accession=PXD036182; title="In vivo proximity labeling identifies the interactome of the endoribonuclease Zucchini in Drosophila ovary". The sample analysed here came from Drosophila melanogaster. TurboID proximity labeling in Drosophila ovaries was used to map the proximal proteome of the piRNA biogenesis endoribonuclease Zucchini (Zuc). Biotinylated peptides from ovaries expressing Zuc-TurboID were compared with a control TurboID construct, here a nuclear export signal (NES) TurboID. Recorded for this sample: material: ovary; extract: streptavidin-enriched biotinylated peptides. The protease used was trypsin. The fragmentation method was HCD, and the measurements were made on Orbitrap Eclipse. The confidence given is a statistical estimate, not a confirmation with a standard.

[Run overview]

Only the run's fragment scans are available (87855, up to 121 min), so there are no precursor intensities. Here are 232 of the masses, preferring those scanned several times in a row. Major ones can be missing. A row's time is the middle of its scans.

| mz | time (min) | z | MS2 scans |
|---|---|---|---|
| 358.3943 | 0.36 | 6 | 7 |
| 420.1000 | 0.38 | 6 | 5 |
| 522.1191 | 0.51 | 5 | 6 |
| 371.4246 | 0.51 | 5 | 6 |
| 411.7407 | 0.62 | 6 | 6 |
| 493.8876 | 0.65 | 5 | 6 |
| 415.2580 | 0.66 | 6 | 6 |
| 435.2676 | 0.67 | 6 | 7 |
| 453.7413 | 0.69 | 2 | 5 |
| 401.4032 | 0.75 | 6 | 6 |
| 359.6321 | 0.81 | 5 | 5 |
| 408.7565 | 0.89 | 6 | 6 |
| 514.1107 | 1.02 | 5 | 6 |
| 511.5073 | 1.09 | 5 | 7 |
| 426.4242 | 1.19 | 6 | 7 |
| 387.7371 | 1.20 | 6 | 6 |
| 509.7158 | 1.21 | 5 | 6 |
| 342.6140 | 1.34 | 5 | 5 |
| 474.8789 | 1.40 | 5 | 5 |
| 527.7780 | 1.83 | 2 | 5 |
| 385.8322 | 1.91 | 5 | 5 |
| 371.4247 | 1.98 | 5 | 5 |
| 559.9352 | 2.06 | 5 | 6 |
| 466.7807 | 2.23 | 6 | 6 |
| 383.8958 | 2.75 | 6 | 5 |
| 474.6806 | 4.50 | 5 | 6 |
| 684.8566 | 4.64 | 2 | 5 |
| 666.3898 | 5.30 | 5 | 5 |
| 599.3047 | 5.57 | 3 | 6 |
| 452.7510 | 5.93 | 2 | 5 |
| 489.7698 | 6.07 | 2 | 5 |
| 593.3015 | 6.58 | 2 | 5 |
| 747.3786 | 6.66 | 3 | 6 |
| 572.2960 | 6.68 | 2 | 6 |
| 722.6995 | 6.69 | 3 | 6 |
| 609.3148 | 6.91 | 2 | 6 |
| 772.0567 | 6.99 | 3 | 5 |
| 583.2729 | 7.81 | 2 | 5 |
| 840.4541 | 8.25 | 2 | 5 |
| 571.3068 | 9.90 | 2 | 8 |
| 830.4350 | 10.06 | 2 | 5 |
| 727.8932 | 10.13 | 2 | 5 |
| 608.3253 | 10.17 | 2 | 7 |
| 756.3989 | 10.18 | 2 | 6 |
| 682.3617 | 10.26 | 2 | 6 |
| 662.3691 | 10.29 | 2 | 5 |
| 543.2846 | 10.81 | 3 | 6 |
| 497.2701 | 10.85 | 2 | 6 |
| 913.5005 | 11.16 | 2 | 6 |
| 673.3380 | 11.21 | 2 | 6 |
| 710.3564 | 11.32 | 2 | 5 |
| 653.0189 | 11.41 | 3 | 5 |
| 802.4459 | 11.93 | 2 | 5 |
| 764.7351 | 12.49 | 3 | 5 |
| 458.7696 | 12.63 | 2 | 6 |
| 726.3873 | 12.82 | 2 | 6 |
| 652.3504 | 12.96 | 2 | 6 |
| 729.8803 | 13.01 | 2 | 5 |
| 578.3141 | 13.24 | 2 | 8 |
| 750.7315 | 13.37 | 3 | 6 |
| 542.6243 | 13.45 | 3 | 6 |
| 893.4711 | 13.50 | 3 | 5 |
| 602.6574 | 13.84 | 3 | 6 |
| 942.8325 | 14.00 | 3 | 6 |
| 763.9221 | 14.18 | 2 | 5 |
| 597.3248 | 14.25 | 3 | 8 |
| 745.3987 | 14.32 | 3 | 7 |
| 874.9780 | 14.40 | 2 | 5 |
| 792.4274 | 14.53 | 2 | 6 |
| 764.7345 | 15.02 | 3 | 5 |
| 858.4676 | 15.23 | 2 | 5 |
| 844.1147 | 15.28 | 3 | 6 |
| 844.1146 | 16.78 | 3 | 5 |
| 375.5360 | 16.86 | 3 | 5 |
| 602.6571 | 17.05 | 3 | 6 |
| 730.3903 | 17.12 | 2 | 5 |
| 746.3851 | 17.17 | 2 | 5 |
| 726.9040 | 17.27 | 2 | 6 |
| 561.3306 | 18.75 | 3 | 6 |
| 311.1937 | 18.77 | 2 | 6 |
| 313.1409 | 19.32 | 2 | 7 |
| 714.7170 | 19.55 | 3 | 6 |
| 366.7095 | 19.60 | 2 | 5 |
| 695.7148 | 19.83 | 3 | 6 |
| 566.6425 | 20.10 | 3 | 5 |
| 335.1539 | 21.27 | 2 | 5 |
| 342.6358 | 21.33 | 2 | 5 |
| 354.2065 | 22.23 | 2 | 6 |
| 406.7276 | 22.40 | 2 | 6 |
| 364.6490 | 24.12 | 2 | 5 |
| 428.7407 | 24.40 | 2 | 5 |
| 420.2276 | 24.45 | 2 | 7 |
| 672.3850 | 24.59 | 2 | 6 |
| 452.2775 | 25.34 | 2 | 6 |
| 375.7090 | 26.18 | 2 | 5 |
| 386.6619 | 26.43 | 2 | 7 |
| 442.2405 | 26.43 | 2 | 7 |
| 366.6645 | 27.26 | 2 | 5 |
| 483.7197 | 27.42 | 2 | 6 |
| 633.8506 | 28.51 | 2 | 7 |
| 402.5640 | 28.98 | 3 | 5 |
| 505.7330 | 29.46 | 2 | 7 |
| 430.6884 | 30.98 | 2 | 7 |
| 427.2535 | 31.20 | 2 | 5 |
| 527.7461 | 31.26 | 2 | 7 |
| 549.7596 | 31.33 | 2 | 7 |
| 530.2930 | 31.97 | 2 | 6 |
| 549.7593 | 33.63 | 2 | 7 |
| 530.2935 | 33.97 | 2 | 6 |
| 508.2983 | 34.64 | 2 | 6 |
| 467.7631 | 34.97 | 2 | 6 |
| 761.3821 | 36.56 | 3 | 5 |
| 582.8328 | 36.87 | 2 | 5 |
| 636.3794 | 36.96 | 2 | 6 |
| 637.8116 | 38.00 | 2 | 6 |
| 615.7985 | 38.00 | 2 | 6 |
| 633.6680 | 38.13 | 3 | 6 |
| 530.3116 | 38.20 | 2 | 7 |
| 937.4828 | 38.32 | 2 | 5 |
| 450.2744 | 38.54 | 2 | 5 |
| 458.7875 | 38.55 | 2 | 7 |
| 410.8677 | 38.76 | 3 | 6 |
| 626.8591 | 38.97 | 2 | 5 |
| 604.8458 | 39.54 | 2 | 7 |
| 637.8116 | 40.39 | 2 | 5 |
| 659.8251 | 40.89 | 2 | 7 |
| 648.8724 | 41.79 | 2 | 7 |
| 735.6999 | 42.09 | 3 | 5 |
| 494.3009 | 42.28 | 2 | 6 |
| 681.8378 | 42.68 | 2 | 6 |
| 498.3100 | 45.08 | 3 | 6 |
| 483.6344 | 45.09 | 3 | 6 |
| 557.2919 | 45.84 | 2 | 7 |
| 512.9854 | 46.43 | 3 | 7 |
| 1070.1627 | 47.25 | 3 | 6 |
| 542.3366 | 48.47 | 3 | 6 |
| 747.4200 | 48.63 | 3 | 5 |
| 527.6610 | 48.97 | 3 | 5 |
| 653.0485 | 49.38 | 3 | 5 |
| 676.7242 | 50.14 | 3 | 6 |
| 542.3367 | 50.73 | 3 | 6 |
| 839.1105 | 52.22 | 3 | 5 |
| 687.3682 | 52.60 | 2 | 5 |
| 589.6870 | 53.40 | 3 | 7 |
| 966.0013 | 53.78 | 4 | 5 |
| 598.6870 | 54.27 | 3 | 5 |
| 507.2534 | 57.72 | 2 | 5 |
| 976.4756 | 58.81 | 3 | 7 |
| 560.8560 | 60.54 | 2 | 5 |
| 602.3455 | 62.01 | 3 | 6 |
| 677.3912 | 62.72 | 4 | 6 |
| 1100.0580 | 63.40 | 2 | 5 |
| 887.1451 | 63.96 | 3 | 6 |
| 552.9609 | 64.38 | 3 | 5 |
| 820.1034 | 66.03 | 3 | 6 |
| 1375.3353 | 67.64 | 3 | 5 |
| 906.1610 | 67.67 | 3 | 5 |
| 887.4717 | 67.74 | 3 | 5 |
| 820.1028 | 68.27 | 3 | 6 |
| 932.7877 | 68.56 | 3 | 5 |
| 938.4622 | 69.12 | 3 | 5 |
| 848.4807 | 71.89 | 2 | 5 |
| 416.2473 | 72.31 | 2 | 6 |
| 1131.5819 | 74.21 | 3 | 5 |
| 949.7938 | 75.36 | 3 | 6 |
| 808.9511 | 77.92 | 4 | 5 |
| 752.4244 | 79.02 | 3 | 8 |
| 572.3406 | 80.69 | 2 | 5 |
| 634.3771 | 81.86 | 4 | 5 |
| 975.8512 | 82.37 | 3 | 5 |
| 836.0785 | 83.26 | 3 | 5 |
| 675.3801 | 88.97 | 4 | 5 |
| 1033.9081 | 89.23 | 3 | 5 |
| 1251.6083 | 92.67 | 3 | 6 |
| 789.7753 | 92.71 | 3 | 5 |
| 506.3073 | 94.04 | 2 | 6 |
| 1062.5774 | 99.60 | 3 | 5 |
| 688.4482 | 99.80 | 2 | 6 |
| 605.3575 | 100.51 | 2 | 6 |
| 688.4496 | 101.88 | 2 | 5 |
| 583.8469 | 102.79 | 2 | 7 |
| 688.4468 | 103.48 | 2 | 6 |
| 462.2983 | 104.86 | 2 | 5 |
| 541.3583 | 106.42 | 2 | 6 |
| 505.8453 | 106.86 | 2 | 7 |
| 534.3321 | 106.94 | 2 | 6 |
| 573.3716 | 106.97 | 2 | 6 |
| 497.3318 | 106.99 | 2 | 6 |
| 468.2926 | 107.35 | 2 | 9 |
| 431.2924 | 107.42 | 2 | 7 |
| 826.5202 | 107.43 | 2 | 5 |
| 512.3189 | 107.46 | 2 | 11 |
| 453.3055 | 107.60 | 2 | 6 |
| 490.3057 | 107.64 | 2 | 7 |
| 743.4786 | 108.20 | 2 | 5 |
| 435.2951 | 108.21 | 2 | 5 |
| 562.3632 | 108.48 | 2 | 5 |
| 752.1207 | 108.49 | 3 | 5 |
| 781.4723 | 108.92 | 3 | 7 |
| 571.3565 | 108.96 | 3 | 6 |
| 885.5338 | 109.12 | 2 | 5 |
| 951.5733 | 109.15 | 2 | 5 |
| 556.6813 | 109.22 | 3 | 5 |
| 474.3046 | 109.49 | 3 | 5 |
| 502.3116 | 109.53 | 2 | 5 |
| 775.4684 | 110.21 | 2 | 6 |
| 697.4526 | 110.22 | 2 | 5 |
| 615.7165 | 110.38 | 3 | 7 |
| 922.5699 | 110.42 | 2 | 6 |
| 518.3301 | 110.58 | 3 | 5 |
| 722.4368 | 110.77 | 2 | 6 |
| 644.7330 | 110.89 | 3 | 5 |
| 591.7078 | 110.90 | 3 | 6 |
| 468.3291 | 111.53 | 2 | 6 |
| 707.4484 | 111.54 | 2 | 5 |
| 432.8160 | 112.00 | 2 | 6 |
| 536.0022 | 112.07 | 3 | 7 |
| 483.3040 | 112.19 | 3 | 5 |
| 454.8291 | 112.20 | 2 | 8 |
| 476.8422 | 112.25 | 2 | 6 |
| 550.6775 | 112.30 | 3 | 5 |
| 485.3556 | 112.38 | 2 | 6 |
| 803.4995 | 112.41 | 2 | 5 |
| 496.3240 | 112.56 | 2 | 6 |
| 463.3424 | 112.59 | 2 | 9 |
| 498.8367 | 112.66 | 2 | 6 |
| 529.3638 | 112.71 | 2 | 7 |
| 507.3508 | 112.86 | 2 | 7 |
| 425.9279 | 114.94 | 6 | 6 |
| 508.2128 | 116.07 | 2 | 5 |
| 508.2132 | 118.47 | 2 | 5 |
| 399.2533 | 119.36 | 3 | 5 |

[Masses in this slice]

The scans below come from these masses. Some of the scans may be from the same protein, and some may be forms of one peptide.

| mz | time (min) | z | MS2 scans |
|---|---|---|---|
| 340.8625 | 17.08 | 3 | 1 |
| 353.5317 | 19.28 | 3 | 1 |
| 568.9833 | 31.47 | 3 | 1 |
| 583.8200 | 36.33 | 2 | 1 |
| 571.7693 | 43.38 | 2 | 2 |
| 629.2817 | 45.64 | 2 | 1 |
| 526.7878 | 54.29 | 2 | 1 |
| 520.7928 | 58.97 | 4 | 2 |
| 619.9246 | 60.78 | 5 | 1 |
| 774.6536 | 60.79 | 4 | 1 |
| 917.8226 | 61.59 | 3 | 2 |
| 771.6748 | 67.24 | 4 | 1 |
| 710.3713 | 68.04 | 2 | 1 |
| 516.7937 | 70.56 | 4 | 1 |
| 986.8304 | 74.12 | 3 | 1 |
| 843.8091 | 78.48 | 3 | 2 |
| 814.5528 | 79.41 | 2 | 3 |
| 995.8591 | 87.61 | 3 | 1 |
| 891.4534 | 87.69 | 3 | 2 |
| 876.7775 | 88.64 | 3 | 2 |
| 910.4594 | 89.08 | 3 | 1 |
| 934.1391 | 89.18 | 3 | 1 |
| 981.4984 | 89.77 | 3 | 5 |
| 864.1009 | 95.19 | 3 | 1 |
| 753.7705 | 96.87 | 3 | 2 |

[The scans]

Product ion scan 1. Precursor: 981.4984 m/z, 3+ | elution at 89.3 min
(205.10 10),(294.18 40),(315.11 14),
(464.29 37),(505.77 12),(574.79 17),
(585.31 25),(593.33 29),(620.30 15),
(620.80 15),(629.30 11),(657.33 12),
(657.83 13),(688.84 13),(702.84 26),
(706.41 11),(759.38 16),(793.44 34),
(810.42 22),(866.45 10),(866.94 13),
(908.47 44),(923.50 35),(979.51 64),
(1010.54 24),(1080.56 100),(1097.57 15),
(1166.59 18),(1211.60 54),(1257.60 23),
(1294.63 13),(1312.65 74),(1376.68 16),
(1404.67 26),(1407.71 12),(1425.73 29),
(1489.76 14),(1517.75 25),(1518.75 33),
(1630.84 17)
Candidate: AAATNRPQLSSC[+57.0215]FLLTMTADSIEGIFK
Confidence in the match: 99%
Protein: Ribonucleoside-diphosphate reductase large subunit (RnrL, P48591)
Marked peaks:
* 294.18 = y2
* 464.29 = y4
* 505.77 = b10²⁺
* 585.31 = b6
* 593.33 = y5
* 620.30 = b12-H2O²⁺
* 620.80 = b12-H2O²⁺ isotope
* 629.30 = b12²⁺
* 702.84 = b13²⁺
* 706.41 = y6
* 759.38 = b14²⁺
* 793.44 = y7
* 810.42 = b8
* 866.45 = b16²⁺
* 866.94 = b16²⁺ isotope
* 908.47 = y8
* 923.50 = b9
* 979.51 = y9
* 1010.54 = b10
* 1080.56 = y10
* 1097.57 = b11
* 1211.60 = y11
* 1257.60 = b12
* 1294.63 = y12-H2O
* 1312.65 = y12
* 1376.68 = a13
* 1404.67 = b13
* 1407.71 = y13-H2O
* 1425.73 = y13
* 1489.76 = a14
* 1517.75 = b14
* 1518.75 = b14 isotope
* 1630.84 = b15

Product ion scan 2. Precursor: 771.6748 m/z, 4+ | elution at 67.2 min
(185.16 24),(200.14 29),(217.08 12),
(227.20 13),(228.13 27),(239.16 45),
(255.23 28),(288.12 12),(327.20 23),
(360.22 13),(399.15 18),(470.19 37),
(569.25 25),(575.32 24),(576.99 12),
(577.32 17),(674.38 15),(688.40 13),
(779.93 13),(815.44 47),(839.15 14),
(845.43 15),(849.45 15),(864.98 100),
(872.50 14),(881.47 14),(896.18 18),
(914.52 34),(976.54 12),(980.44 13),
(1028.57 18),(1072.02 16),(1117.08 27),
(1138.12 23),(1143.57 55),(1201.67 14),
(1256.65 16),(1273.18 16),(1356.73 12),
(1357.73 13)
Candidate: [-17.0265]-QASEAVLKAFDLVVATRKSQINEEIGGVK
Confidence in the match: 90%
Protein: Phospholipase A2 activating protein homolog (Plap, Q9GUB1)
Marked peaks:
* 200.14 = int(KA)
* 217.08 = int(SE)
* 228.13 = int(IN)
* 288.12 = int(ASE)
* 327.20 = int(IGGV)
* 360.22 = y4
* 399.15 = b4
* 470.19 = b5
* 569.25 = b6
* 576.99 = y16³⁺
* 577.32 = y16³⁺ isotope
* 779.93 = y14²⁺
* 815.44 = y15²⁺
* 839.15 = y23³⁺
* 845.43 = y8
* 864.98 = y16²⁺
* 881.47 = b9
* 914.52 = y17²⁺
* 1028.57 = y19²⁺
* 1143.57 = b11
* 1201.67 = y22²⁺
* 1256.65 = b12

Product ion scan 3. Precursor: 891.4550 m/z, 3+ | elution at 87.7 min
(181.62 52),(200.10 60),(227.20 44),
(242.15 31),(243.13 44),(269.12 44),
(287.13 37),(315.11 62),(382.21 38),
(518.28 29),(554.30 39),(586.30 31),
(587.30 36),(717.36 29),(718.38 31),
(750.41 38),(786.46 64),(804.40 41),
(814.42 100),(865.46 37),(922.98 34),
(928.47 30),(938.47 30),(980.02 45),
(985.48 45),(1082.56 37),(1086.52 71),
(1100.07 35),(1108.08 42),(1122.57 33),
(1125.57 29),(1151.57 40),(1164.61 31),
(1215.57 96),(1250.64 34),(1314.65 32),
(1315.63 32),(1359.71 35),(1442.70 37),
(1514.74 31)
Candidate: AQSLWFAIIEAQVETGNPYM[+15.9949]LFK
Confidence in the match: 99%
Protein: Ribonucleoside-diphosphate reductase large subunit (RnrL, P48591)
Marked peaks:
* 200.10 = b2
* 243.13 = int(IE)
* 269.12 = b3-H2O
* 287.13 = b3
* 382.21 = b4-H2O
* 518.28 = int(LWFA)
* 554.30 = y4
* 586.30 = b5
* 717.36 = y5
* 750.41 = y6-CH4SO
* 804.40 = b7
* 814.42 = y6
* 928.47 = y7
* 985.48 = y8
* 1086.52 = y9
* 1151.57 = y10-CH4SO
* 1215.57 = y10
* 1250.64 = y11-CH4SO
* 1314.65 = y11
* 1442.70 = y12

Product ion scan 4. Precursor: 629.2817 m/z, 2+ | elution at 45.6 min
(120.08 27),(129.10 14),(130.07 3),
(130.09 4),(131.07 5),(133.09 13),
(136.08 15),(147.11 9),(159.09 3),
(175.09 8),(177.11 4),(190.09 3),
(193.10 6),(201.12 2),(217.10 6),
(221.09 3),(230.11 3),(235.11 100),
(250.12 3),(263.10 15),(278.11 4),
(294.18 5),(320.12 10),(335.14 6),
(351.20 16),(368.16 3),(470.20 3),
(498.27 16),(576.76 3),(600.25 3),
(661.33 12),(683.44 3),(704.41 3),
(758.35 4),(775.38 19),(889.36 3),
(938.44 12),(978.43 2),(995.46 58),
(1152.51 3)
Candidate: DFGYNYFGFK
Confidence in the match: 99%
Protein: Ribonucleoside-diphosphate reductase large subunit (RnrL, P48591)
Marked peaks:
* 120.08 = immonium F
* 129.10 = y1-H2O
* 130.09 = y1-NH3
* 136.08 = immonium Y
* 147.11 = y1
* 193.10 = int(GY-CO)
* 221.09 = int(GY)
* 235.11 = a2
* 250.12 = int(YN-CO)
* 263.10 = b2
* 278.11 = int(YN)
* 294.18 = y2
* 320.12 = b3
* 335.14 = int(GYN)
* 351.20 = y3
* 368.16 = int(FGY)
* 498.27 = y4
* 661.33 = y5
* 758.35 = y6-NH3
* 775.38 = y6
* 938.44 = y7
* 978.43 = y8-NH3
* 995.46 = y8

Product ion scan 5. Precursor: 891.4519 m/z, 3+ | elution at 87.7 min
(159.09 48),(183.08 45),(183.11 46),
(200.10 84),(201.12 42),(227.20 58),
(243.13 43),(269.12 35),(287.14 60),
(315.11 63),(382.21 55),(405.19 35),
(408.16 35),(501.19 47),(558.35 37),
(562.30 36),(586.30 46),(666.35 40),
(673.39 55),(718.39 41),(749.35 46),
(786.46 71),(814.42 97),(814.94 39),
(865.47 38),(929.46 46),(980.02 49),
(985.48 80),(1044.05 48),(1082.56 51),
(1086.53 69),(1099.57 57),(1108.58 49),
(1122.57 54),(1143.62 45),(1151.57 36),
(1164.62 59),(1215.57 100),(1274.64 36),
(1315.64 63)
The same precursor as scan 3 and at about the same time. The peaks in common include that scan's b2, b3, b5, y6, y8, y9 and y10.
Candidate: AQSLWFAIIEAQVETGNPYM[+15.9949]LFK
Confidence in the match: 90%
Protein: Ribonucleoside-diphosphate reductase large subunit (RnrL, P48591)
Marked peaks:
* 159.09 = immonium W
* 183.08 = b2-NH3
* 200.10 = b2
* 269.12 = b3-H2O
* 287.14 = b3
* 382.21 = b4-H2O
* 405.19 = int(WFA)
* 408.16 = int(PYM[+15.9949])
* 586.30 = b5
* 814.42 = y6
* 985.48 = y8
* 1086.53 = y9
* 1151.57 = y10-CH4SO
* 1215.57 = y10

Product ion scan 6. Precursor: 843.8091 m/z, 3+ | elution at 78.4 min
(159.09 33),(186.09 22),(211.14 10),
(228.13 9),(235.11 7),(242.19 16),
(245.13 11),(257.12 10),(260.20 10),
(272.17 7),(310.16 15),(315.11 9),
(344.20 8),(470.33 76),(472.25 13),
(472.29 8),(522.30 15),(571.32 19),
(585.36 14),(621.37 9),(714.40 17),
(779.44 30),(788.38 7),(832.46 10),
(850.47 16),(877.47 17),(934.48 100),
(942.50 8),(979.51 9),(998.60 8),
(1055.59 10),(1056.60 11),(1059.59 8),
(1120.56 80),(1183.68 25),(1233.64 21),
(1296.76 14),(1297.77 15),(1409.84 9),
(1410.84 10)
Candidate: IKPFVQVSVGQLLWGYEDPLLK
Confidence in the match: 99%
Protein: Scavenger receptor class B member 1 (emp, Q8IGY0)
Marked peaks:
* 159.09 = immonium W
* 186.09 = int(GQ)
* 211.14 = int(PL)
* 228.13 = int(VQ)
* 242.19 = b2
* 245.13 = int(PF)
* 260.20 = y2
* 344.20 = int(PFV)
* 470.33 = y4
* 472.25 = int(PFVQ)
* 472.29 = int(KPFV)
* 571.32 = int(PFVQV)
* 585.36 = y5
* 714.40 = y6
* 877.47 = y7
* 934.48 = y8
* 998.60 = b9
* 1120.56 = y9
* 1183.68 = b11
* 1233.64 = y10
* 1296.76 = b12
* 1297.77 = b12 isotope
* 1409.84 = b13
* 1410.84 = b13 isotope

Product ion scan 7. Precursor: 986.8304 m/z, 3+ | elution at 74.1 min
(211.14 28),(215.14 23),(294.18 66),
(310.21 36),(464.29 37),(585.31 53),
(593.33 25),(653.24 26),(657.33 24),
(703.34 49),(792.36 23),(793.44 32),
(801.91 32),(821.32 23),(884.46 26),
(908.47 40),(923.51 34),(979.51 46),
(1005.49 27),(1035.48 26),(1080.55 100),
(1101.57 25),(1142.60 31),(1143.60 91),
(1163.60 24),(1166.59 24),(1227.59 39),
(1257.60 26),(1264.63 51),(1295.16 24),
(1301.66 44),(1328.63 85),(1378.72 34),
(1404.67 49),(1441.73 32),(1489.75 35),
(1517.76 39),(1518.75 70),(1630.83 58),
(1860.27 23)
Compared with scan 1, the neutral mass is about 16.00 Da heavier. Shared peaks include that scan's b15, y2, y4, y5, y7, y8, y9 and y10. Moved by the same mass: that scan's y11 to 1227.59, y12 to 1328.63, y13 to 1441.73.
Candidate: AAATNRPQLSSC[+57.0215]FLLTM[+15.9949]TADSIEGIFK
Confidence in the match: 99%
Protein: Ribonucleoside-diphosphate reductase large subunit (RnrL, P48591)
Marked peaks:
* 215.14 = int(LT)
* 294.18 = y2
* 464.29 = y4
* 585.31 = b6
* 593.33 = y5
* 793.44 = y7
* 908.47 = y8
* 923.51 = b9
* 979.51 = y9
* 1080.55 = y10
* 1227.59 = y11
* 1257.60 = b12
* 1328.63 = y12
* 1404.67 = b13
* 1441.73 = y13
* 1489.75 = a14
* 1517.76 = b14
* 1518.75 = b14 isotope
* 1630.83 = b15

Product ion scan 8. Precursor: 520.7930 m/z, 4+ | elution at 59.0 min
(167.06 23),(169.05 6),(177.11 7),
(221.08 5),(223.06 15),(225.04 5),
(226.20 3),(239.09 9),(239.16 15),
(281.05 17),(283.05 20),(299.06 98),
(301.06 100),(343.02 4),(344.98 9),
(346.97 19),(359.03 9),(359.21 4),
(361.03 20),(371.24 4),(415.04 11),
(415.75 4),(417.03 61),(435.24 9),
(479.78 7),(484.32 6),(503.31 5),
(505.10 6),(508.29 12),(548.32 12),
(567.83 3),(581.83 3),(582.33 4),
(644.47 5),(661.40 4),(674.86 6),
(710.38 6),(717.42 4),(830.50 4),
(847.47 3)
Candidate: HRPVGIGIQGFADALILM[+15.9949]R
Confidence in the match: 90%
Protein: Ribonucleoside-diphosphate reductase large subunit (RnrL, P48591)
Marked peaks:
* 359.21 = b7²⁺
* 371.24 = y3-CH4SO
* 415.75 = b8²⁺
* 435.24 = y3
* 479.78 = b9²⁺
* 484.32 = y4-CH4SO
* 508.29 = b10²⁺
* 548.32 = y4
* 581.83 = b11²⁺
* 582.33 = b11²⁺ isotope
* 661.40 = y5
* 674.86 = b13²⁺
* 710.38 = b14²⁺
* 717.42 = b7
* 830.50 = b8
* 847.47 = y7

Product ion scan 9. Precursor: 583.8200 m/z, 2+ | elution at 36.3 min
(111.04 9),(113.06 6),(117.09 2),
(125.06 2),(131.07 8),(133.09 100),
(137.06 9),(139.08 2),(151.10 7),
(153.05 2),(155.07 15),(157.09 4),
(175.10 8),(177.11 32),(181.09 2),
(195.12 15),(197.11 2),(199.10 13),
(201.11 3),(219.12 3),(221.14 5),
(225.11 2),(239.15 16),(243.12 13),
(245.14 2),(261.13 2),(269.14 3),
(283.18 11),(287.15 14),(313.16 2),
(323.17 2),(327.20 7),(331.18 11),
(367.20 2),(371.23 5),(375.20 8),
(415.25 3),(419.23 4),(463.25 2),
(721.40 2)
Candidate: FGQLATVFQR
Confidence in the match: 60%
Protein: Acetyl-CoA acetyltransferase 1, isoform A (Acat1, Q9W3N9), if the peptide is right
Marked peaks:
* 721.40 = y6

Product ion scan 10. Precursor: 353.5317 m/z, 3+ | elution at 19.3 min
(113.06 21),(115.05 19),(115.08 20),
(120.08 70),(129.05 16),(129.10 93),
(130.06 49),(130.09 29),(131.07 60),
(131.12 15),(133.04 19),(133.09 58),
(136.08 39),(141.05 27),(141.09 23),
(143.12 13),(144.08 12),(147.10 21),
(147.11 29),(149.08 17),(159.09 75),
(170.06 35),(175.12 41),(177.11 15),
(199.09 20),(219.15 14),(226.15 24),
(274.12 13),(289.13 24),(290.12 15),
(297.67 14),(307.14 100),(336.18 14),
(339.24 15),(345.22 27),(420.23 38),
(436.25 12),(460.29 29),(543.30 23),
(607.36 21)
Candidate: PKINWIC[+57.0215]K
Confidence in the match: 99%
Protein: Large ribosomal subunit protein eL15 (RpL15, O17445)
Marked peaks:
* 129.10 = y1-H2O
* 130.09 = y1-NH3
* 133.04 = immonium C(cam)
* 147.11 = y1
* 159.09 = immonium W
* 226.15 = b2
* 289.13 = y2-H2O
* 290.12 = y2-NH3
* 307.14 = y2
* 339.24 = b3
* 420.23 = y3
* 436.25 = b4-NH3

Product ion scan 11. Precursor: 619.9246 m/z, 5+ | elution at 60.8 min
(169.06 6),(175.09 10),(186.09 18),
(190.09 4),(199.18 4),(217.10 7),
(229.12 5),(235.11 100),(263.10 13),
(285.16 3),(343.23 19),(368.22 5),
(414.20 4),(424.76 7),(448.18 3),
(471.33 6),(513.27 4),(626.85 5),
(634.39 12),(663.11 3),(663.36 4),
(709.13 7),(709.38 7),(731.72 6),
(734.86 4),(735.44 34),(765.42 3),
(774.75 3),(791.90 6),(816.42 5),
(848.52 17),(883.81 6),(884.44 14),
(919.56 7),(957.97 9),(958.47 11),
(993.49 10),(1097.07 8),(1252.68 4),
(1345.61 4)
Candidate: DFGQVEVKPEMIGHYLGEFALTYKPVK
Confidence in the match: 90%
Protein: 40S ribosomal protein S15 (RpS15, Q7JZW2)
Marked peaks:
* 186.09 = int(GQ)
* 229.12 = int(VE)
* 235.11 = a2
* 263.10 = b2
* 285.16 = int(GQV)
* 343.23 = y3
* 368.22 = y6²⁺
* 414.20 = int(GQVE)
* 424.76 = y7²⁺
* 448.18 = b4
* 471.33 = y4
* 626.85 = y11²⁺
* 634.39 = y5
* 731.72 = y19³⁺
* 735.44 = y6
* 848.52 = y7
* 919.56 = y8
* 1097.07 = y19²⁺
* 1252.68 = y11

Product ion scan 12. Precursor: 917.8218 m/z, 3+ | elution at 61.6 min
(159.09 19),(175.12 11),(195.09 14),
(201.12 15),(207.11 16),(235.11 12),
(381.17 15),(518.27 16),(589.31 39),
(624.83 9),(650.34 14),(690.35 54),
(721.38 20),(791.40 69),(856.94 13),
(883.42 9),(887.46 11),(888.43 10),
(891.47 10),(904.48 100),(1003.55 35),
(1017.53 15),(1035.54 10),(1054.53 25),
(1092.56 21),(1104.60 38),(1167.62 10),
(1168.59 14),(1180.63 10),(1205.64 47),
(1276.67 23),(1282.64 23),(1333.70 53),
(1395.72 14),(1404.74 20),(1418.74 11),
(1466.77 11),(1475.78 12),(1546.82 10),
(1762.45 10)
Candidate: GHWLGVAGGTVGLAAAGATTVLTTATNAGR
Confidence in the match: 99%
Protein: GH06117p (pst, Q8IQ80)
Marked peaks:
* 159.09 = immonium W
* 175.12 = y1
* 195.09 = b2
* 201.12 = int(TV)
* 381.17 = b3
* 518.27 = y5
* 589.31 = y6
* 650.34 = b6
* 690.35 = y7
* 721.38 = b7
* 791.40 = y8
* 887.46 = y9-NH3
* 904.48 = y9
* 1003.55 = y10
* 1017.53 = b11-H2O
* 1035.54 = b11
* 1092.56 = b12
* 1104.60 = y11
* 1205.64 = b13
* 1276.67 = b14
* 1333.70 = y14
* 1404.74 = y15
* 1418.74 = b16
* 1475.78 = b17
* 1546.82 = b18

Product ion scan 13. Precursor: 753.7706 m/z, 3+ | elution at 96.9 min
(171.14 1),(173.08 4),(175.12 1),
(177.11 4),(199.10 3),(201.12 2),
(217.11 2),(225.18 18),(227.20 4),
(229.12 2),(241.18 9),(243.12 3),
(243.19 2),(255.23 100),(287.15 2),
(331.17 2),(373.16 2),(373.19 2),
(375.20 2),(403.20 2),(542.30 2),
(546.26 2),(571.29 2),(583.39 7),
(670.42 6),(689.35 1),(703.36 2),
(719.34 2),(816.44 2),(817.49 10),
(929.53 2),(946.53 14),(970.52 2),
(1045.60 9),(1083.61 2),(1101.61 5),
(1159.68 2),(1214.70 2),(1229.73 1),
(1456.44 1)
Candidate: TKSASIDILTAIVEFSPLVVR
Confidence in the match: 99%
Protein: Serine/threonine-protein phosphatase 4 regulatory subunit 3 (flfl, Q9VFS5)
Marked peaks:
* 175.12 = y1
* 542.30 = b11-H2O²⁺
* 583.39 = y5
* 670.42 = y6
* 703.36 = b7
* 816.44 = b8
* 817.49 = y7
* 929.53 = b9
* 946.53 = y8
* 1045.60 = y9
* 1083.61 = b11-H2O
* 1101.61 = b11
* 1214.70 = b12
* 1229.73 = y11

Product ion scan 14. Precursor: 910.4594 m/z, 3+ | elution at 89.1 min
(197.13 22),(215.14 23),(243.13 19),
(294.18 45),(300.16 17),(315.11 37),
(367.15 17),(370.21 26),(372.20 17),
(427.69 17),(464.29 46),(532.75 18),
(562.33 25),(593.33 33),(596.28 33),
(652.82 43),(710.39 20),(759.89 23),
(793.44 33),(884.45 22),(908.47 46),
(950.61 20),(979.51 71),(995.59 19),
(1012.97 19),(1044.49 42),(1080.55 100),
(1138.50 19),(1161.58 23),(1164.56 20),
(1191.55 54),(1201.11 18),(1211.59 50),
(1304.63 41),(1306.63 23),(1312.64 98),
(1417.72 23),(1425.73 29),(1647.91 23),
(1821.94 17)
Against scan 1, this peptide measures about 213.12 Da lighter. Recurring here: scan 1's y5, y7, y8, y9, y10, y11, y12 and y13. Moved by the same mass: that scan's b6 to 372.20 (b3 here), b9 to 710.39 (b6 here), b11 to 884.45 (b8 here), b12 to 1044.49 (b9 here), b13 to 1191.55 (b10 here).
Candidate: TNRPQLSSC[+57.0215]FLLTMTADSIEGIFK
Confidence in the match: 99%
Protein: Ribonucleoside-diphosphate reductase large subunit (RnrL, P48591)
Marked peaks:
* 197.13 = int(LT-H2O)
* 215.14 = int(LT)
* 243.13 = int(IE)
* 294.18 = y2
* 300.16 = int(IEG)
* 372.20 = b3
* 464.29 = y4
* 593.33 = y5
* 596.28 = b10²⁺
* 652.82 = b11²⁺
* 710.39 = b6
* 759.89 = b13²⁺
* 793.44 = y7
* 884.45 = b8
* 908.47 = y8
* 979.51 = y9
* 1044.49 = b9
* 1080.55 = y10
* 1191.55 = b10
* 1211.59 = y11
* 1304.63 = b11
* 1312.64 = y12
* 1417.72 = b12
* 1425.73 = y13

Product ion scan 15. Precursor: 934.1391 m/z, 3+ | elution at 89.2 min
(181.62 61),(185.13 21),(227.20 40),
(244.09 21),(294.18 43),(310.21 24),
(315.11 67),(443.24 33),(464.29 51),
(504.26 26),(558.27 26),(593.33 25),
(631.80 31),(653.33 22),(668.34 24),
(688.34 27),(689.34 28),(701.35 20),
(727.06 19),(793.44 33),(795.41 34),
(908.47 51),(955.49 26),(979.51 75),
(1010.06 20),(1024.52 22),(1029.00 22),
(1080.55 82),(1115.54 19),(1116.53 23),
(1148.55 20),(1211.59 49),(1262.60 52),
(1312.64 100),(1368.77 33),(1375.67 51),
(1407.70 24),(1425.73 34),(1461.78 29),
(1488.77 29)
Against scan 14, this peptide measures about 71.04 Da heavier. The peaks in common include scan 14's y5, y7, y8, y9, y10, y11, y12 and y13. Shifted by that mass, divided by the ion's charge: that scan's b3 to 443.24 (b4 here), b8 to 955.49 (b9 here), b9 to 1115.54 (b10 here), b10 to 1262.60 (b11 here), b10²⁺ to 631.80 (b11²⁺ here).
Candidate: ATNRPQLSSC[+57.0215]FLLTMTADSIEGIFK
Confidence in the match: 99%
Protein: Ribonucleoside-diphosphate reductase large subunit (RnrL, P48591)
Marked peaks:
* 294.18 = y2
* 443.24 = b4
* 464.29 = y4
* 558.27 = b10²⁺
* 593.33 = y5
* 631.80 = b11²⁺
* 668.34 = b6
* 688.34 = b12²⁺
* 793.44 = y7
* 795.41 = b14²⁺
* 908.47 = y8
* 955.49 = b9
* 979.51 = y9
* 1080.55 = y10
* 1115.54 = b10
* 1211.59 = y11
* 1262.60 = b11
* 1312.64 = y12
* 1375.67 = b12
* 1407.70 = y13-H2O
* 1425.73 = y13
* 1488.77 = b13

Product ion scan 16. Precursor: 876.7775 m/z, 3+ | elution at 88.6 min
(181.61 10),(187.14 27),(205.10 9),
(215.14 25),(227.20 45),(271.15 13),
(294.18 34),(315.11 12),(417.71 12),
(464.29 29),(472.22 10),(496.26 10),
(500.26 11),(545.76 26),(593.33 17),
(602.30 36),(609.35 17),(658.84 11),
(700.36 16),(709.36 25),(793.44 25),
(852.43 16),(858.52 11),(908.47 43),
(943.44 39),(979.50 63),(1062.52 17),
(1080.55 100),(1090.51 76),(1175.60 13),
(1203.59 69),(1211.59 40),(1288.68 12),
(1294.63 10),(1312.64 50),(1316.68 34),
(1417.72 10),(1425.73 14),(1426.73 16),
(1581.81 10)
Against scan 14, the neutral mass is about 101.05 Da lighter. Shared peaks include that scan's y5, y7, y8, y9, y10, y11, y12 and y13. Moved by the same mass, divided by the ion's charge: scan 14's b3 to 271.15 (b2 here), b6 to 609.35 (b5 here), b9 to 943.44 (b8 here), b10 to 1090.51 (b9 here), b10²⁺ to 545.76 (b9²⁺ here).
Candidate: NRPQLSSC[+57.0215]FLLTMTADSIEGIFK
Confidence in the match: 99%
Protein: Ribonucleoside-diphosphate reductase large subunit (RnrL, P48591)
Marked peaks:
* 187.14 = int(LT-CO)
* 215.14 = int(LT)
* 271.15 = b2
* 294.18 = y2
* 464.29 = y4
* 472.22 = b8²⁺
* 496.26 = b4
* 545.76 = b9²⁺
* 593.33 = y5
* 602.30 = b10²⁺
* 609.35 = b5
* 658.84 = b11²⁺
* 700.36 = b12-H2O²⁺
* 709.36 = b12²⁺
* 793.44 = y7
* 908.47 = y8
* 943.44 = b8
* 979.50 = y9
* 1062.52 = a9
* 1080.55 = y10
* 1090.51 = b9
* 1175.60 = a10
* 1203.59 = b10
* 1211.59 = y11
* 1288.68 = a11
* 1294.63 = y12-H2O
* 1312.64 = y12
* 1316.68 = b11
* 1417.72 = b12
* 1425.73 = y13
* 1426.73 = y13 isotope

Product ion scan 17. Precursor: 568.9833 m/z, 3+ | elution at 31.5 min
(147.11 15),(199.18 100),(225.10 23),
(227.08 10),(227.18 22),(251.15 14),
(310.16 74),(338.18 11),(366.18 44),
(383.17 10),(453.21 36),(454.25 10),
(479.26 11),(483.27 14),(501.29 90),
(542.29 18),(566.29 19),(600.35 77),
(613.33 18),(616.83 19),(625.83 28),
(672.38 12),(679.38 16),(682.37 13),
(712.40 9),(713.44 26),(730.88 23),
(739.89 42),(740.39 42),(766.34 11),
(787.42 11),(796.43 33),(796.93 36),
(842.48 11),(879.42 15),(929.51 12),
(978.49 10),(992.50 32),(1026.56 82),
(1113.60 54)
Candidate: IIDINYYPLPEARK
Confidence in the match: 99%
Protein: Ribonucleoside-diphosphate reductase large subunit (RnrL, P48591)
Marked peaks:
* 147.11 = y1
* 199.18 = a2
* 227.18 = b2
* 600.35 = y5
* 616.83 = y10-H2O²⁺
* 625.83 = y10²⁺
* 682.37 = y11²⁺
* 713.44 = y6
* 730.88 = y12-H2O²⁺
* 739.89 = y12²⁺
* 740.39 = y12²⁺ isotope
* 787.42 = y13-H2O²⁺
* 796.43 = y13²⁺
* 796.93 = y13²⁺ isotope
* 992.50 = b8

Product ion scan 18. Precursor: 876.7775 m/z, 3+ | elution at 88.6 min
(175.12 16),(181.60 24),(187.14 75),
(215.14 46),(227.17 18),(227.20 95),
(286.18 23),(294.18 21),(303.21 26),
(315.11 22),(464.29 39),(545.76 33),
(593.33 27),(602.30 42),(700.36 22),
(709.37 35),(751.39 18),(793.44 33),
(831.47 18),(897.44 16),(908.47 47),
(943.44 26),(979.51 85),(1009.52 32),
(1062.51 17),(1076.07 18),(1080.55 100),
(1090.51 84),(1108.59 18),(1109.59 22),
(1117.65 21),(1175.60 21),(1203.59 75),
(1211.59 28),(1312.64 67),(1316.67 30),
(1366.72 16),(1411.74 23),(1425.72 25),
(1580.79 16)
Same precursor as scan 16 and at about the same time. The peaks in common include scan 16's y5, y7, y8, y9, y10, y11, y12 and y13.
Candidate: NRPQLSSC[+57.0215]FLLTMTADSIEGIFK
Confidence in the match: 99%
Protein: Ribonucleoside-diphosphate reductase large subunit (RnrL, P48591)
Marked peaks:
* 187.14 = int(LT-CO)
* 215.14 = int(LT)
* 227.17 = int(LL)
* 294.18 = y2
* 464.29 = y4
* 545.76 = b9²⁺
* 593.33 = y5
* 602.30 = b10²⁺
* 700.36 = b12-H2O²⁺
* 709.37 = b12²⁺
* 793.44 = y7
* 908.47 = y8
* 943.44 = b8
* 979.51 = y9
* 1062.51 = a9
* 1080.55 = y10
* 1090.51 = b9
* 1175.60 = a10
* 1203.59 = b10
* 1211.59 = y11
* 1312.64 = y12
* 1316.67 = b11
* 1425.72 = y13

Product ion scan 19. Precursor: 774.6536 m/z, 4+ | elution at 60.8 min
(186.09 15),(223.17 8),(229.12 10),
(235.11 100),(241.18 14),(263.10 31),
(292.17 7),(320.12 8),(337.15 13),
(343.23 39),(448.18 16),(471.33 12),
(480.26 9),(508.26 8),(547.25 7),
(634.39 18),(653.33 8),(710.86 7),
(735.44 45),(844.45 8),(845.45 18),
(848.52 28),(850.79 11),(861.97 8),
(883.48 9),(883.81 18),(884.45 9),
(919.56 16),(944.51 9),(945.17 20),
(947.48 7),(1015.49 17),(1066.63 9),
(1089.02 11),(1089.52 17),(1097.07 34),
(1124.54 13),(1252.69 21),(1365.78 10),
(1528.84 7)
Same neutral mass as scan 11, at another charge and at about the same time. The peaks in common include that scan's y3, y4, y5, y6, y7, y8, y11 and y19²⁺.
Candidate: DFGQVEVKPEMIGHYLGEFALTYKPVK
Confidence in the match: 99%
Protein: 40S ribosomal protein S15 (RpS15, Q7JZW2)
Marked peaks:
* 186.09 = int(GQ)
* 229.12 = int(VE)
* 235.11 = a2
* 263.10 = b2
* 292.17 = int(YK)
* 320.12 = b3
* 343.23 = y3
* 448.18 = b4
* 471.33 = y4
* 547.25 = b5
* 634.39 = y5
* 735.44 = y6
* 848.52 = y7
* 861.97 = y15²⁺
* 883.48 = y23³⁺
* 883.81 = y23³⁺ isotope
* 919.56 = y8
* 945.17 = y25³⁺
* 1015.49 = b18²⁺
* 1066.63 = y9
* 1089.02 = b19²⁺
* 1089.52 = b19²⁺ isotope
* 1097.07 = y19²⁺
* 1124.54 = b20²⁺
* 1252.69 = y11
* 1365.78 = y12
* 1528.84 = y13

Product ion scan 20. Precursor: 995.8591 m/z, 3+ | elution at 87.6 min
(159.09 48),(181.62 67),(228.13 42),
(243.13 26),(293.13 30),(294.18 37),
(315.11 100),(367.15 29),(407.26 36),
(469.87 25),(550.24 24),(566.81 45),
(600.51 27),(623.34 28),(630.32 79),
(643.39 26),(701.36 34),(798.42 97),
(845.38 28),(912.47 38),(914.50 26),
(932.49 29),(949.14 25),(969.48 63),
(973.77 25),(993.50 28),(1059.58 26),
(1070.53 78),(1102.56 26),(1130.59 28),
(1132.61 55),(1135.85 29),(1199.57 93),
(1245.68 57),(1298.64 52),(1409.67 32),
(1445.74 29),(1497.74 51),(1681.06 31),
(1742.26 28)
Candidate: TVKAQSLWFAIIEAQVETGNPYMLFK as its M+1 isotope
Confidence in the match: 99%
Protein: Ribonucleoside-diphosphate reductase large subunit (RnrL, P48591)
Marked peaks:
* 159.09 = immonium W
* 228.13 = int(QV)
* 243.13 = int(IE)
* 294.18 = y2
* 407.26 = y3
* 566.81 = b10²⁺
* 623.34 = b11²⁺
* 798.42 = y6
* 912.47 = y7
* 914.50 = b8
* 969.48 = y8
* 1070.53 = y9
* 1132.61 = b10
* 1199.57 = y10
* 1245.68 = b11
* 1298.64 = y11
* 1409.67 = y12-NH3
* 1497.74 = y13

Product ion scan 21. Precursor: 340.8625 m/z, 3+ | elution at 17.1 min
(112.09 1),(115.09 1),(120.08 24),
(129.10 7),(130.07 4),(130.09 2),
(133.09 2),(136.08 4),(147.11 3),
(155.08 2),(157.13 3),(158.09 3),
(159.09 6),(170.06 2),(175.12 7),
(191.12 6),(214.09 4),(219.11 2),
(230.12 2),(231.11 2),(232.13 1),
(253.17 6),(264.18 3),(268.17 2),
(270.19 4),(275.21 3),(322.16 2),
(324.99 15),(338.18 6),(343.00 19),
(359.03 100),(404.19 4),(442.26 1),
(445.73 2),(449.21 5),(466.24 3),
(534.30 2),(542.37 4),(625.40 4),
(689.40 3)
Candidate: IRVWQYR
Confidence in the match: 99%
Protein: Large ribosomal subunit protein eL15 (RpL15, O17445)
Marked peaks:
* 112.09 = immonium R-NH3
* 136.08 = immonium Y
* 158.09 = y1-NH3
* 159.09 = immonium W
* 175.12 = y1
* 253.17 = b2-NH3
* 270.19 = b2
* 338.18 = y2
* 445.73 = y6-NH3²⁺
* 449.21 = y3-NH3
* 466.24 = y3

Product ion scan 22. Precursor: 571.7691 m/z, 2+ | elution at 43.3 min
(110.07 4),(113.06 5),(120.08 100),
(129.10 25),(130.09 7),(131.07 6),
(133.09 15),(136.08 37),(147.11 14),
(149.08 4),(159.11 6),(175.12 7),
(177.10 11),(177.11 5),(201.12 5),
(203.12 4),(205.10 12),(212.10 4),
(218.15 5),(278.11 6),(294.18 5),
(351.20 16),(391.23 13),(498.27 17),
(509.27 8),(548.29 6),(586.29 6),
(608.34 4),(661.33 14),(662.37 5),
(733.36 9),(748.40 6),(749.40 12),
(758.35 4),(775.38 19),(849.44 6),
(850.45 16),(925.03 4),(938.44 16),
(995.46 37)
Compared with scan 4, the neutral mass is about 115.03 Da lighter. The peaks in common include that scan's y1, y2, y3, y4, y5, y6, y7 and y8. Moved by the same mass: scan 4's b3 to 205.10 (b2 here).
Candidate: FGYNYFGFK
Confidence in the match: 99%
Protein: Ribonucleoside-diphosphate reductase large subunit (RnrL, P48591)
Marked peaks:
* 120.08 = immonium F
* 129.10 = y1-H2O
* 130.09 = y1-NH3
* 136.08 = immonium Y
* 147.11 = y1
* 177.10 = a2
* 205.10 = b2
* 278.11 = int(YN)
* 294.18 = y2
* 351.20 = y3
* 498.27 = y4
* 661.33 = y5
* 758.35 = y6-NH3
* 775.38 = y6
* 938.44 = y7
* 995.46 = y8

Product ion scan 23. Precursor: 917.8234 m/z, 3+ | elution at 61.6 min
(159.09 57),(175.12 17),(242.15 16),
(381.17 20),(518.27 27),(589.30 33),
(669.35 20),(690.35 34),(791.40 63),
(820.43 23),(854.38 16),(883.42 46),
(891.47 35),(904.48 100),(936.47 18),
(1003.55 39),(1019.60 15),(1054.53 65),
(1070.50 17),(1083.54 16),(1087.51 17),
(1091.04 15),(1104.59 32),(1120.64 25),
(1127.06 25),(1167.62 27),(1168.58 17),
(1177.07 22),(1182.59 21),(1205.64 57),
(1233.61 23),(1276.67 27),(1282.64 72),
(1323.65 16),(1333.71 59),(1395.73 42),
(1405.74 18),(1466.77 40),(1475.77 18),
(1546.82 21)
Same precursor as scan 12 and at about the same time. The peaks in common include that scan's y5, y6, y7, y8, y9, y10, y11 and y14.
Candidate: GHWLGVAGGTVGLAAAGATTVLTTATNAGR
Confidence in the match: 99%
Protein: GH06117p (pst, Q8IQ80)
Marked peaks:
* 159.09 = immonium W
* 175.12 = y1
* 242.15 = int(GLA)
* 381.17 = b3
* 518.27 = y5
* 589.30 = y6
* 690.35 = y7
* 791.40 = y8
* 904.48 = y9
* 936.47 = b10
* 1003.55 = y10
* 1104.59 = y11
* 1205.64 = b13
* 1276.67 = b14
* 1333.71 = y14
* 1475.77 = b17
* 1546.82 = b18

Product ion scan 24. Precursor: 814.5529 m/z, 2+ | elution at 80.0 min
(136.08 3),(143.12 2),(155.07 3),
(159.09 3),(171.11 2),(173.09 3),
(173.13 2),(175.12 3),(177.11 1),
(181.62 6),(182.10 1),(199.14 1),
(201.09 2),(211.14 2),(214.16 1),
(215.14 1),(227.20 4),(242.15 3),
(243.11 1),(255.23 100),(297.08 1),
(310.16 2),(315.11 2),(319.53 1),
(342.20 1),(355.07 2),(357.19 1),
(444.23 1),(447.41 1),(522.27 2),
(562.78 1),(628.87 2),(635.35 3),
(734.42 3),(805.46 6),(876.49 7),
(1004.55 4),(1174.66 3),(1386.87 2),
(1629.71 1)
Candidate: no peptide assigned

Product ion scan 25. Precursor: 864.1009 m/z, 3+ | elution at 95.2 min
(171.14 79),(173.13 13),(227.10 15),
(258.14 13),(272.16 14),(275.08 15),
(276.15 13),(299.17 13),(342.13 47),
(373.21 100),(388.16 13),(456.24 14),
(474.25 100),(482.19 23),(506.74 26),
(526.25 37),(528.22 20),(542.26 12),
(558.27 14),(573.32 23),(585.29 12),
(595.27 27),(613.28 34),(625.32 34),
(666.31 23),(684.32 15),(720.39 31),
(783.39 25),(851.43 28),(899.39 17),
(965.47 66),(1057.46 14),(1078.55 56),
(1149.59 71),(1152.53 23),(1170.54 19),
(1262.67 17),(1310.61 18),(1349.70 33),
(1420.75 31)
Candidate: SAPDEIAVC[+57.0215]NLASIALNMFVTPEK
Confidence in the match: 99%
Protein: Ribonucleoside-diphosphate reductase large subunit (RnrL, P48591)
Marked peaks:
* 227.10 = int(PE)
* 258.14 = y2-H2O
* 272.16 = int(LAS)
* 275.08 = int(C[+57.0215]N)
* 276.15 = y2
* 299.17 = int(NLA)
* 342.13 = int(PDE)
* 373.21 = y3
* 388.16 = int(C[+57.0215]NL)
* 456.24 = y4-H2O
* 474.25 = y4
* 482.19 = b5-H2O
* 526.25 = int(PDEIA)
* 573.32 = y5
* 585.29 = a6
* 595.27 = b6-H2O
* 613.28 = b6
* 625.32 = int(PDEIAV)
* 666.31 = b7-H2O
* 684.32 = b7
* 720.39 = y6
* 783.39 = b8
* 851.43 = y7
* 965.47 = y8
* 1057.46 = b10
* 1078.55 = y9
* 1149.59 = y10
* 1152.53 = b11-H2O
* 1170.54 = b11
* 1262.67 = y11
* 1310.61 = b13-H2O
* 1349.70 = y12
* 1420.75 = y13

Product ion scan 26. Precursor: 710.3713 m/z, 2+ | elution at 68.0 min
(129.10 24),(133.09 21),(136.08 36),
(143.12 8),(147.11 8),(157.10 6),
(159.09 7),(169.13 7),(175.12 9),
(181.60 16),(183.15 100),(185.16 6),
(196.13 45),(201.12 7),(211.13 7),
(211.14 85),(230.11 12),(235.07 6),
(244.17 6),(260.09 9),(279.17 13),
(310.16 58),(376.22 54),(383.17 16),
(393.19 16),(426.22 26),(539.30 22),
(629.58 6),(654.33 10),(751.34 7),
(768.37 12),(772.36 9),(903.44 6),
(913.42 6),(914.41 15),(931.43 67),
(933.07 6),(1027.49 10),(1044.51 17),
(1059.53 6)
Candidate: AK[+226.0776]IDNYIPIF
Confidence in the match: 90%
Protein: V-type proton ATPase subunit d 1 (VhaAC39-1, Q9W4P5)
Marked peaks:
* 136.08 = immonium Y
* 279.17 = y2
* 376.22 = y3
* 426.22 = b2
* 539.30 = b3
* 654.33 = b4
* 751.34 = b5-NH3
* 768.37 = b5
* 903.44 = a6
* 913.42 = b6-H2O
* 914.41 = b6-NH3
* 931.43 = b6
* 1027.49 = b7-NH3
* 1044.51 = b7

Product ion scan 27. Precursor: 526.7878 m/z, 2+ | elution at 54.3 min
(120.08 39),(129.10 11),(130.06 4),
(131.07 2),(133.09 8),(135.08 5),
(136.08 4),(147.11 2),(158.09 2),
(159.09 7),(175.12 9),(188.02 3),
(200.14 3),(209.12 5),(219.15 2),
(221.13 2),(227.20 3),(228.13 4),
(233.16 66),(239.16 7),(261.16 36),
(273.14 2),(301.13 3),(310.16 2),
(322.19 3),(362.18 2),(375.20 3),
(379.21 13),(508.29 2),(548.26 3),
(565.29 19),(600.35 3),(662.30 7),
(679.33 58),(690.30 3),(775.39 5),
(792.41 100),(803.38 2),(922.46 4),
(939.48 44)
Candidate: IFINWGFR
Confidence in the match: 99%
Protein: NADH dehydrogenase [ubiquinone] 1 subunit C2 (ND-B14.5B, Q9VQM2)
Marked peaks:
* 120.08 = immonium F
* 158.09 = y1-NH3
* 159.09 = immonium W
* 175.12 = y1
* 200.14 = int(IN-CO)
* 228.13 = int(IN)
* 233.16 = a2
* 261.16 = b2
* 273.14 = int(NW-CO)
* 301.13 = int(NW)
* 322.19 = y2
* 362.18 = y3-NH3
* 375.20 = int(FIN)
* 379.21 = y3
* 548.26 = y4-NH3
* 565.29 = y4
* 662.30 = y5-NH3
* 679.33 = y5
* 775.39 = y6-NH3
* 792.41 = y6
* 922.46 = y7-NH3
* 939.48 = y7

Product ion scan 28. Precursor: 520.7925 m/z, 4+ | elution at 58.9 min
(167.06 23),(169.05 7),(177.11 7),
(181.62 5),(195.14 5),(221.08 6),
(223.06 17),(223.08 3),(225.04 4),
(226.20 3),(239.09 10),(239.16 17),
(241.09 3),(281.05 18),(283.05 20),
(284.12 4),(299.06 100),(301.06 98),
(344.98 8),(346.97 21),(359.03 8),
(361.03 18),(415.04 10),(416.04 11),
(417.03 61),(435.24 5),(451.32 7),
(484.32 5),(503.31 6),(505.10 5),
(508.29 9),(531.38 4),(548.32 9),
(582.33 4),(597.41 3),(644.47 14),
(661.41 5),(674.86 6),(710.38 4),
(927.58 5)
The same precursor as scan 8 and at about the same time. Recurring here: scan 8's b10²⁺, b13²⁺, b14²⁺, y3, y4 and y5.
Candidate: HRPVGIGIQGFADALILM[+15.9949]R
Confidence in the match: 90%
Protein: Ribonucleoside-diphosphate reductase large subunit (RnrL, P48591)
Marked peaks:
* 435.24 = y3
* 484.32 = y4-CH4SO
* 508.29 = b10²⁺
* 548.32 = y4
* 597.41 = y5-CH4SO
* 661.41 = y5
* 674.86 = b13²⁺
* 710.38 = b14²⁺

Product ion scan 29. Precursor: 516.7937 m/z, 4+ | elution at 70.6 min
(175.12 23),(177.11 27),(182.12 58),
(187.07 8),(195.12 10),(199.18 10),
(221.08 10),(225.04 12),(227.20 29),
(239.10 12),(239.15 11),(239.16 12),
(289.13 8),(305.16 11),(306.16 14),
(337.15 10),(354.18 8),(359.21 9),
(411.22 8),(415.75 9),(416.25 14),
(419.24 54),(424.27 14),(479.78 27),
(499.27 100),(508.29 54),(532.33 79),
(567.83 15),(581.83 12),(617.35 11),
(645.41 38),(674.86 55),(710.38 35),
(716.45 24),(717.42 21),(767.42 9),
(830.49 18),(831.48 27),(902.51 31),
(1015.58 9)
Against scan 28, this peptide measures about 16.00 Da lighter. Shared peaks include that scan's b10²⁺, b13²⁺ and b14²⁺. Shifted by that mass: that scan's y3 to 419.24, y4 to 532.33, y5 to 645.41.
Candidate: HRPVGIGIQGFADALILMR
Confidence in the match: 99%
Protein: Ribonucleoside-diphosphate reductase large subunit (RnrL, P48591)
Marked peaks:
* 175.12 = y1
* 187.07 = int(AD)
* 289.13 = y2-NH3
* 306.16 = y2
* 359.21 = b7²⁺
* 415.75 = b8²⁺
* 419.24 = y3
* 479.78 = b9²⁺
* 508.29 = b10²⁺
* 532.33 = y4
* 581.83 = b11²⁺
* 617.35 = b12²⁺
* 645.41 = y5
* 674.86 = b13²⁺
* 710.38 = b14²⁺
* 716.45 = y6
* 717.42 = b7
* 830.49 = b8
* 831.48 = y7
* 902.51 = y8
* 1015.58 = b10

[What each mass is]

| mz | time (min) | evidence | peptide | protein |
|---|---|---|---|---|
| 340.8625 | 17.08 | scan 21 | IRVWQYR | RpL15 |
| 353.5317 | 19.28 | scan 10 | PKINWIC[+57.0215]K | RpL15 |
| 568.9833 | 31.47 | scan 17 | IIDINYYPLPEARK | RnrL |
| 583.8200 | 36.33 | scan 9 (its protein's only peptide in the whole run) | FGQLATVFQR (uncertain) | Acat1, if the peptide is right (rests on one peptide) |
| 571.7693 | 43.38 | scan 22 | FGYNYFGFK | RnrL |
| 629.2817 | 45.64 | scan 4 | DFGYNYFGFK | RnrL |
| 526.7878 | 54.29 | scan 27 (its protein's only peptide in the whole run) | IFINWGFR | ND-B14.5B (rests on one peptide) |
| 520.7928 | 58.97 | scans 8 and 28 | HRPVGIGIQGFADALILM[+15.9949]R | RnrL |
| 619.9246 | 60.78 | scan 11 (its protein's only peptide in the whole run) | DFGQVEVKPEMIGHYLGEFALTYKPVK | RpS15 (rests on one peptide) |
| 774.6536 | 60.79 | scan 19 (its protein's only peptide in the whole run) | DFGQVEVKPEMIGHYLGEFALTYKPVK | RpS15 (rests on one peptide) |
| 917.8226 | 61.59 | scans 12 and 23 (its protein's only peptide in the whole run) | GHWLGVAGGTVGLAAAGATTVLTTATNAGR | pst (rests on one peptide) |
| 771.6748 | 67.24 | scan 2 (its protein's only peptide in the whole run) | [-17.0265]-QASEAVLKAFDLVVATRKSQINEEIGGVK | Plap (rests on one peptide) |
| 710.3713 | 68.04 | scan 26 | AK[+226.0776]IDNYIPIF | VhaAC39-1 |
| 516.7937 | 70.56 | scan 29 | HRPVGIGIQGFADALILMR | RnrL |
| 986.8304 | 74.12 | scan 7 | AAATNRPQLSSC[+57.0215]FLLTM[+15.9949]TADSIEGIFK | RnrL |
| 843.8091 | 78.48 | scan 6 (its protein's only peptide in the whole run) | IKPFVQVSVGQLLWGYEDPLLK | emp (rests on one peptide) |
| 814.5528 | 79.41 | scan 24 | unlabelled | - |
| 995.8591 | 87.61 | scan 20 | TVKAQSLWFAIIEAQVETGNPYMLFK as its M+1 isotope | RnrL |
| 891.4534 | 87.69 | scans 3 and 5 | AQSLWFAIIEAQVETGNPYM[+15.9949]LFK | RnrL |
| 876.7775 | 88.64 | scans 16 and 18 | NRPQLSSC[+57.0215]FLLTMTADSIEGIFK | RnrL |
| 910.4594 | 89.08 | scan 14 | TNRPQLSSC[+57.0215]FLLTMTADSIEGIFK | RnrL |
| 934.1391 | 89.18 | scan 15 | ATNRPQLSSC[+57.0215]FLLTMTADSIEGIFK | RnrL |
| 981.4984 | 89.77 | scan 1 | AAATNRPQLSSC[+57.0215]FLLTMTADSIEGIFK | RnrL |
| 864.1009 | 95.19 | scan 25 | SAPDEIAVC[+57.0215]NLASIALNMFVTPEK | RnrL |
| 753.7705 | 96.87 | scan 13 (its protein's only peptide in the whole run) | TKSASIDILTAIVEFSPLVVR | flfl (rests on one peptide) |

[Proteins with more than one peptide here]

- Scans 1, 3, 4, 5, 7, 8, 14, 15, 16, 17, 18, 20, 22, 25, 28 and 29: 11 peptides of Ribonucleoside-diphosphate reductase large subunit (RnrL, P48591). These scans cover residues 151-160, 218-244, 394-419, 447-470, 491-504 and 509-527 of its 812 residues.
- Scans 10 and 21: 2 peptides of Large ribosomal subunit protein eL15 (RpL15, O17445). These scans cover residues 25-31 and 146-153 of its 204 residues.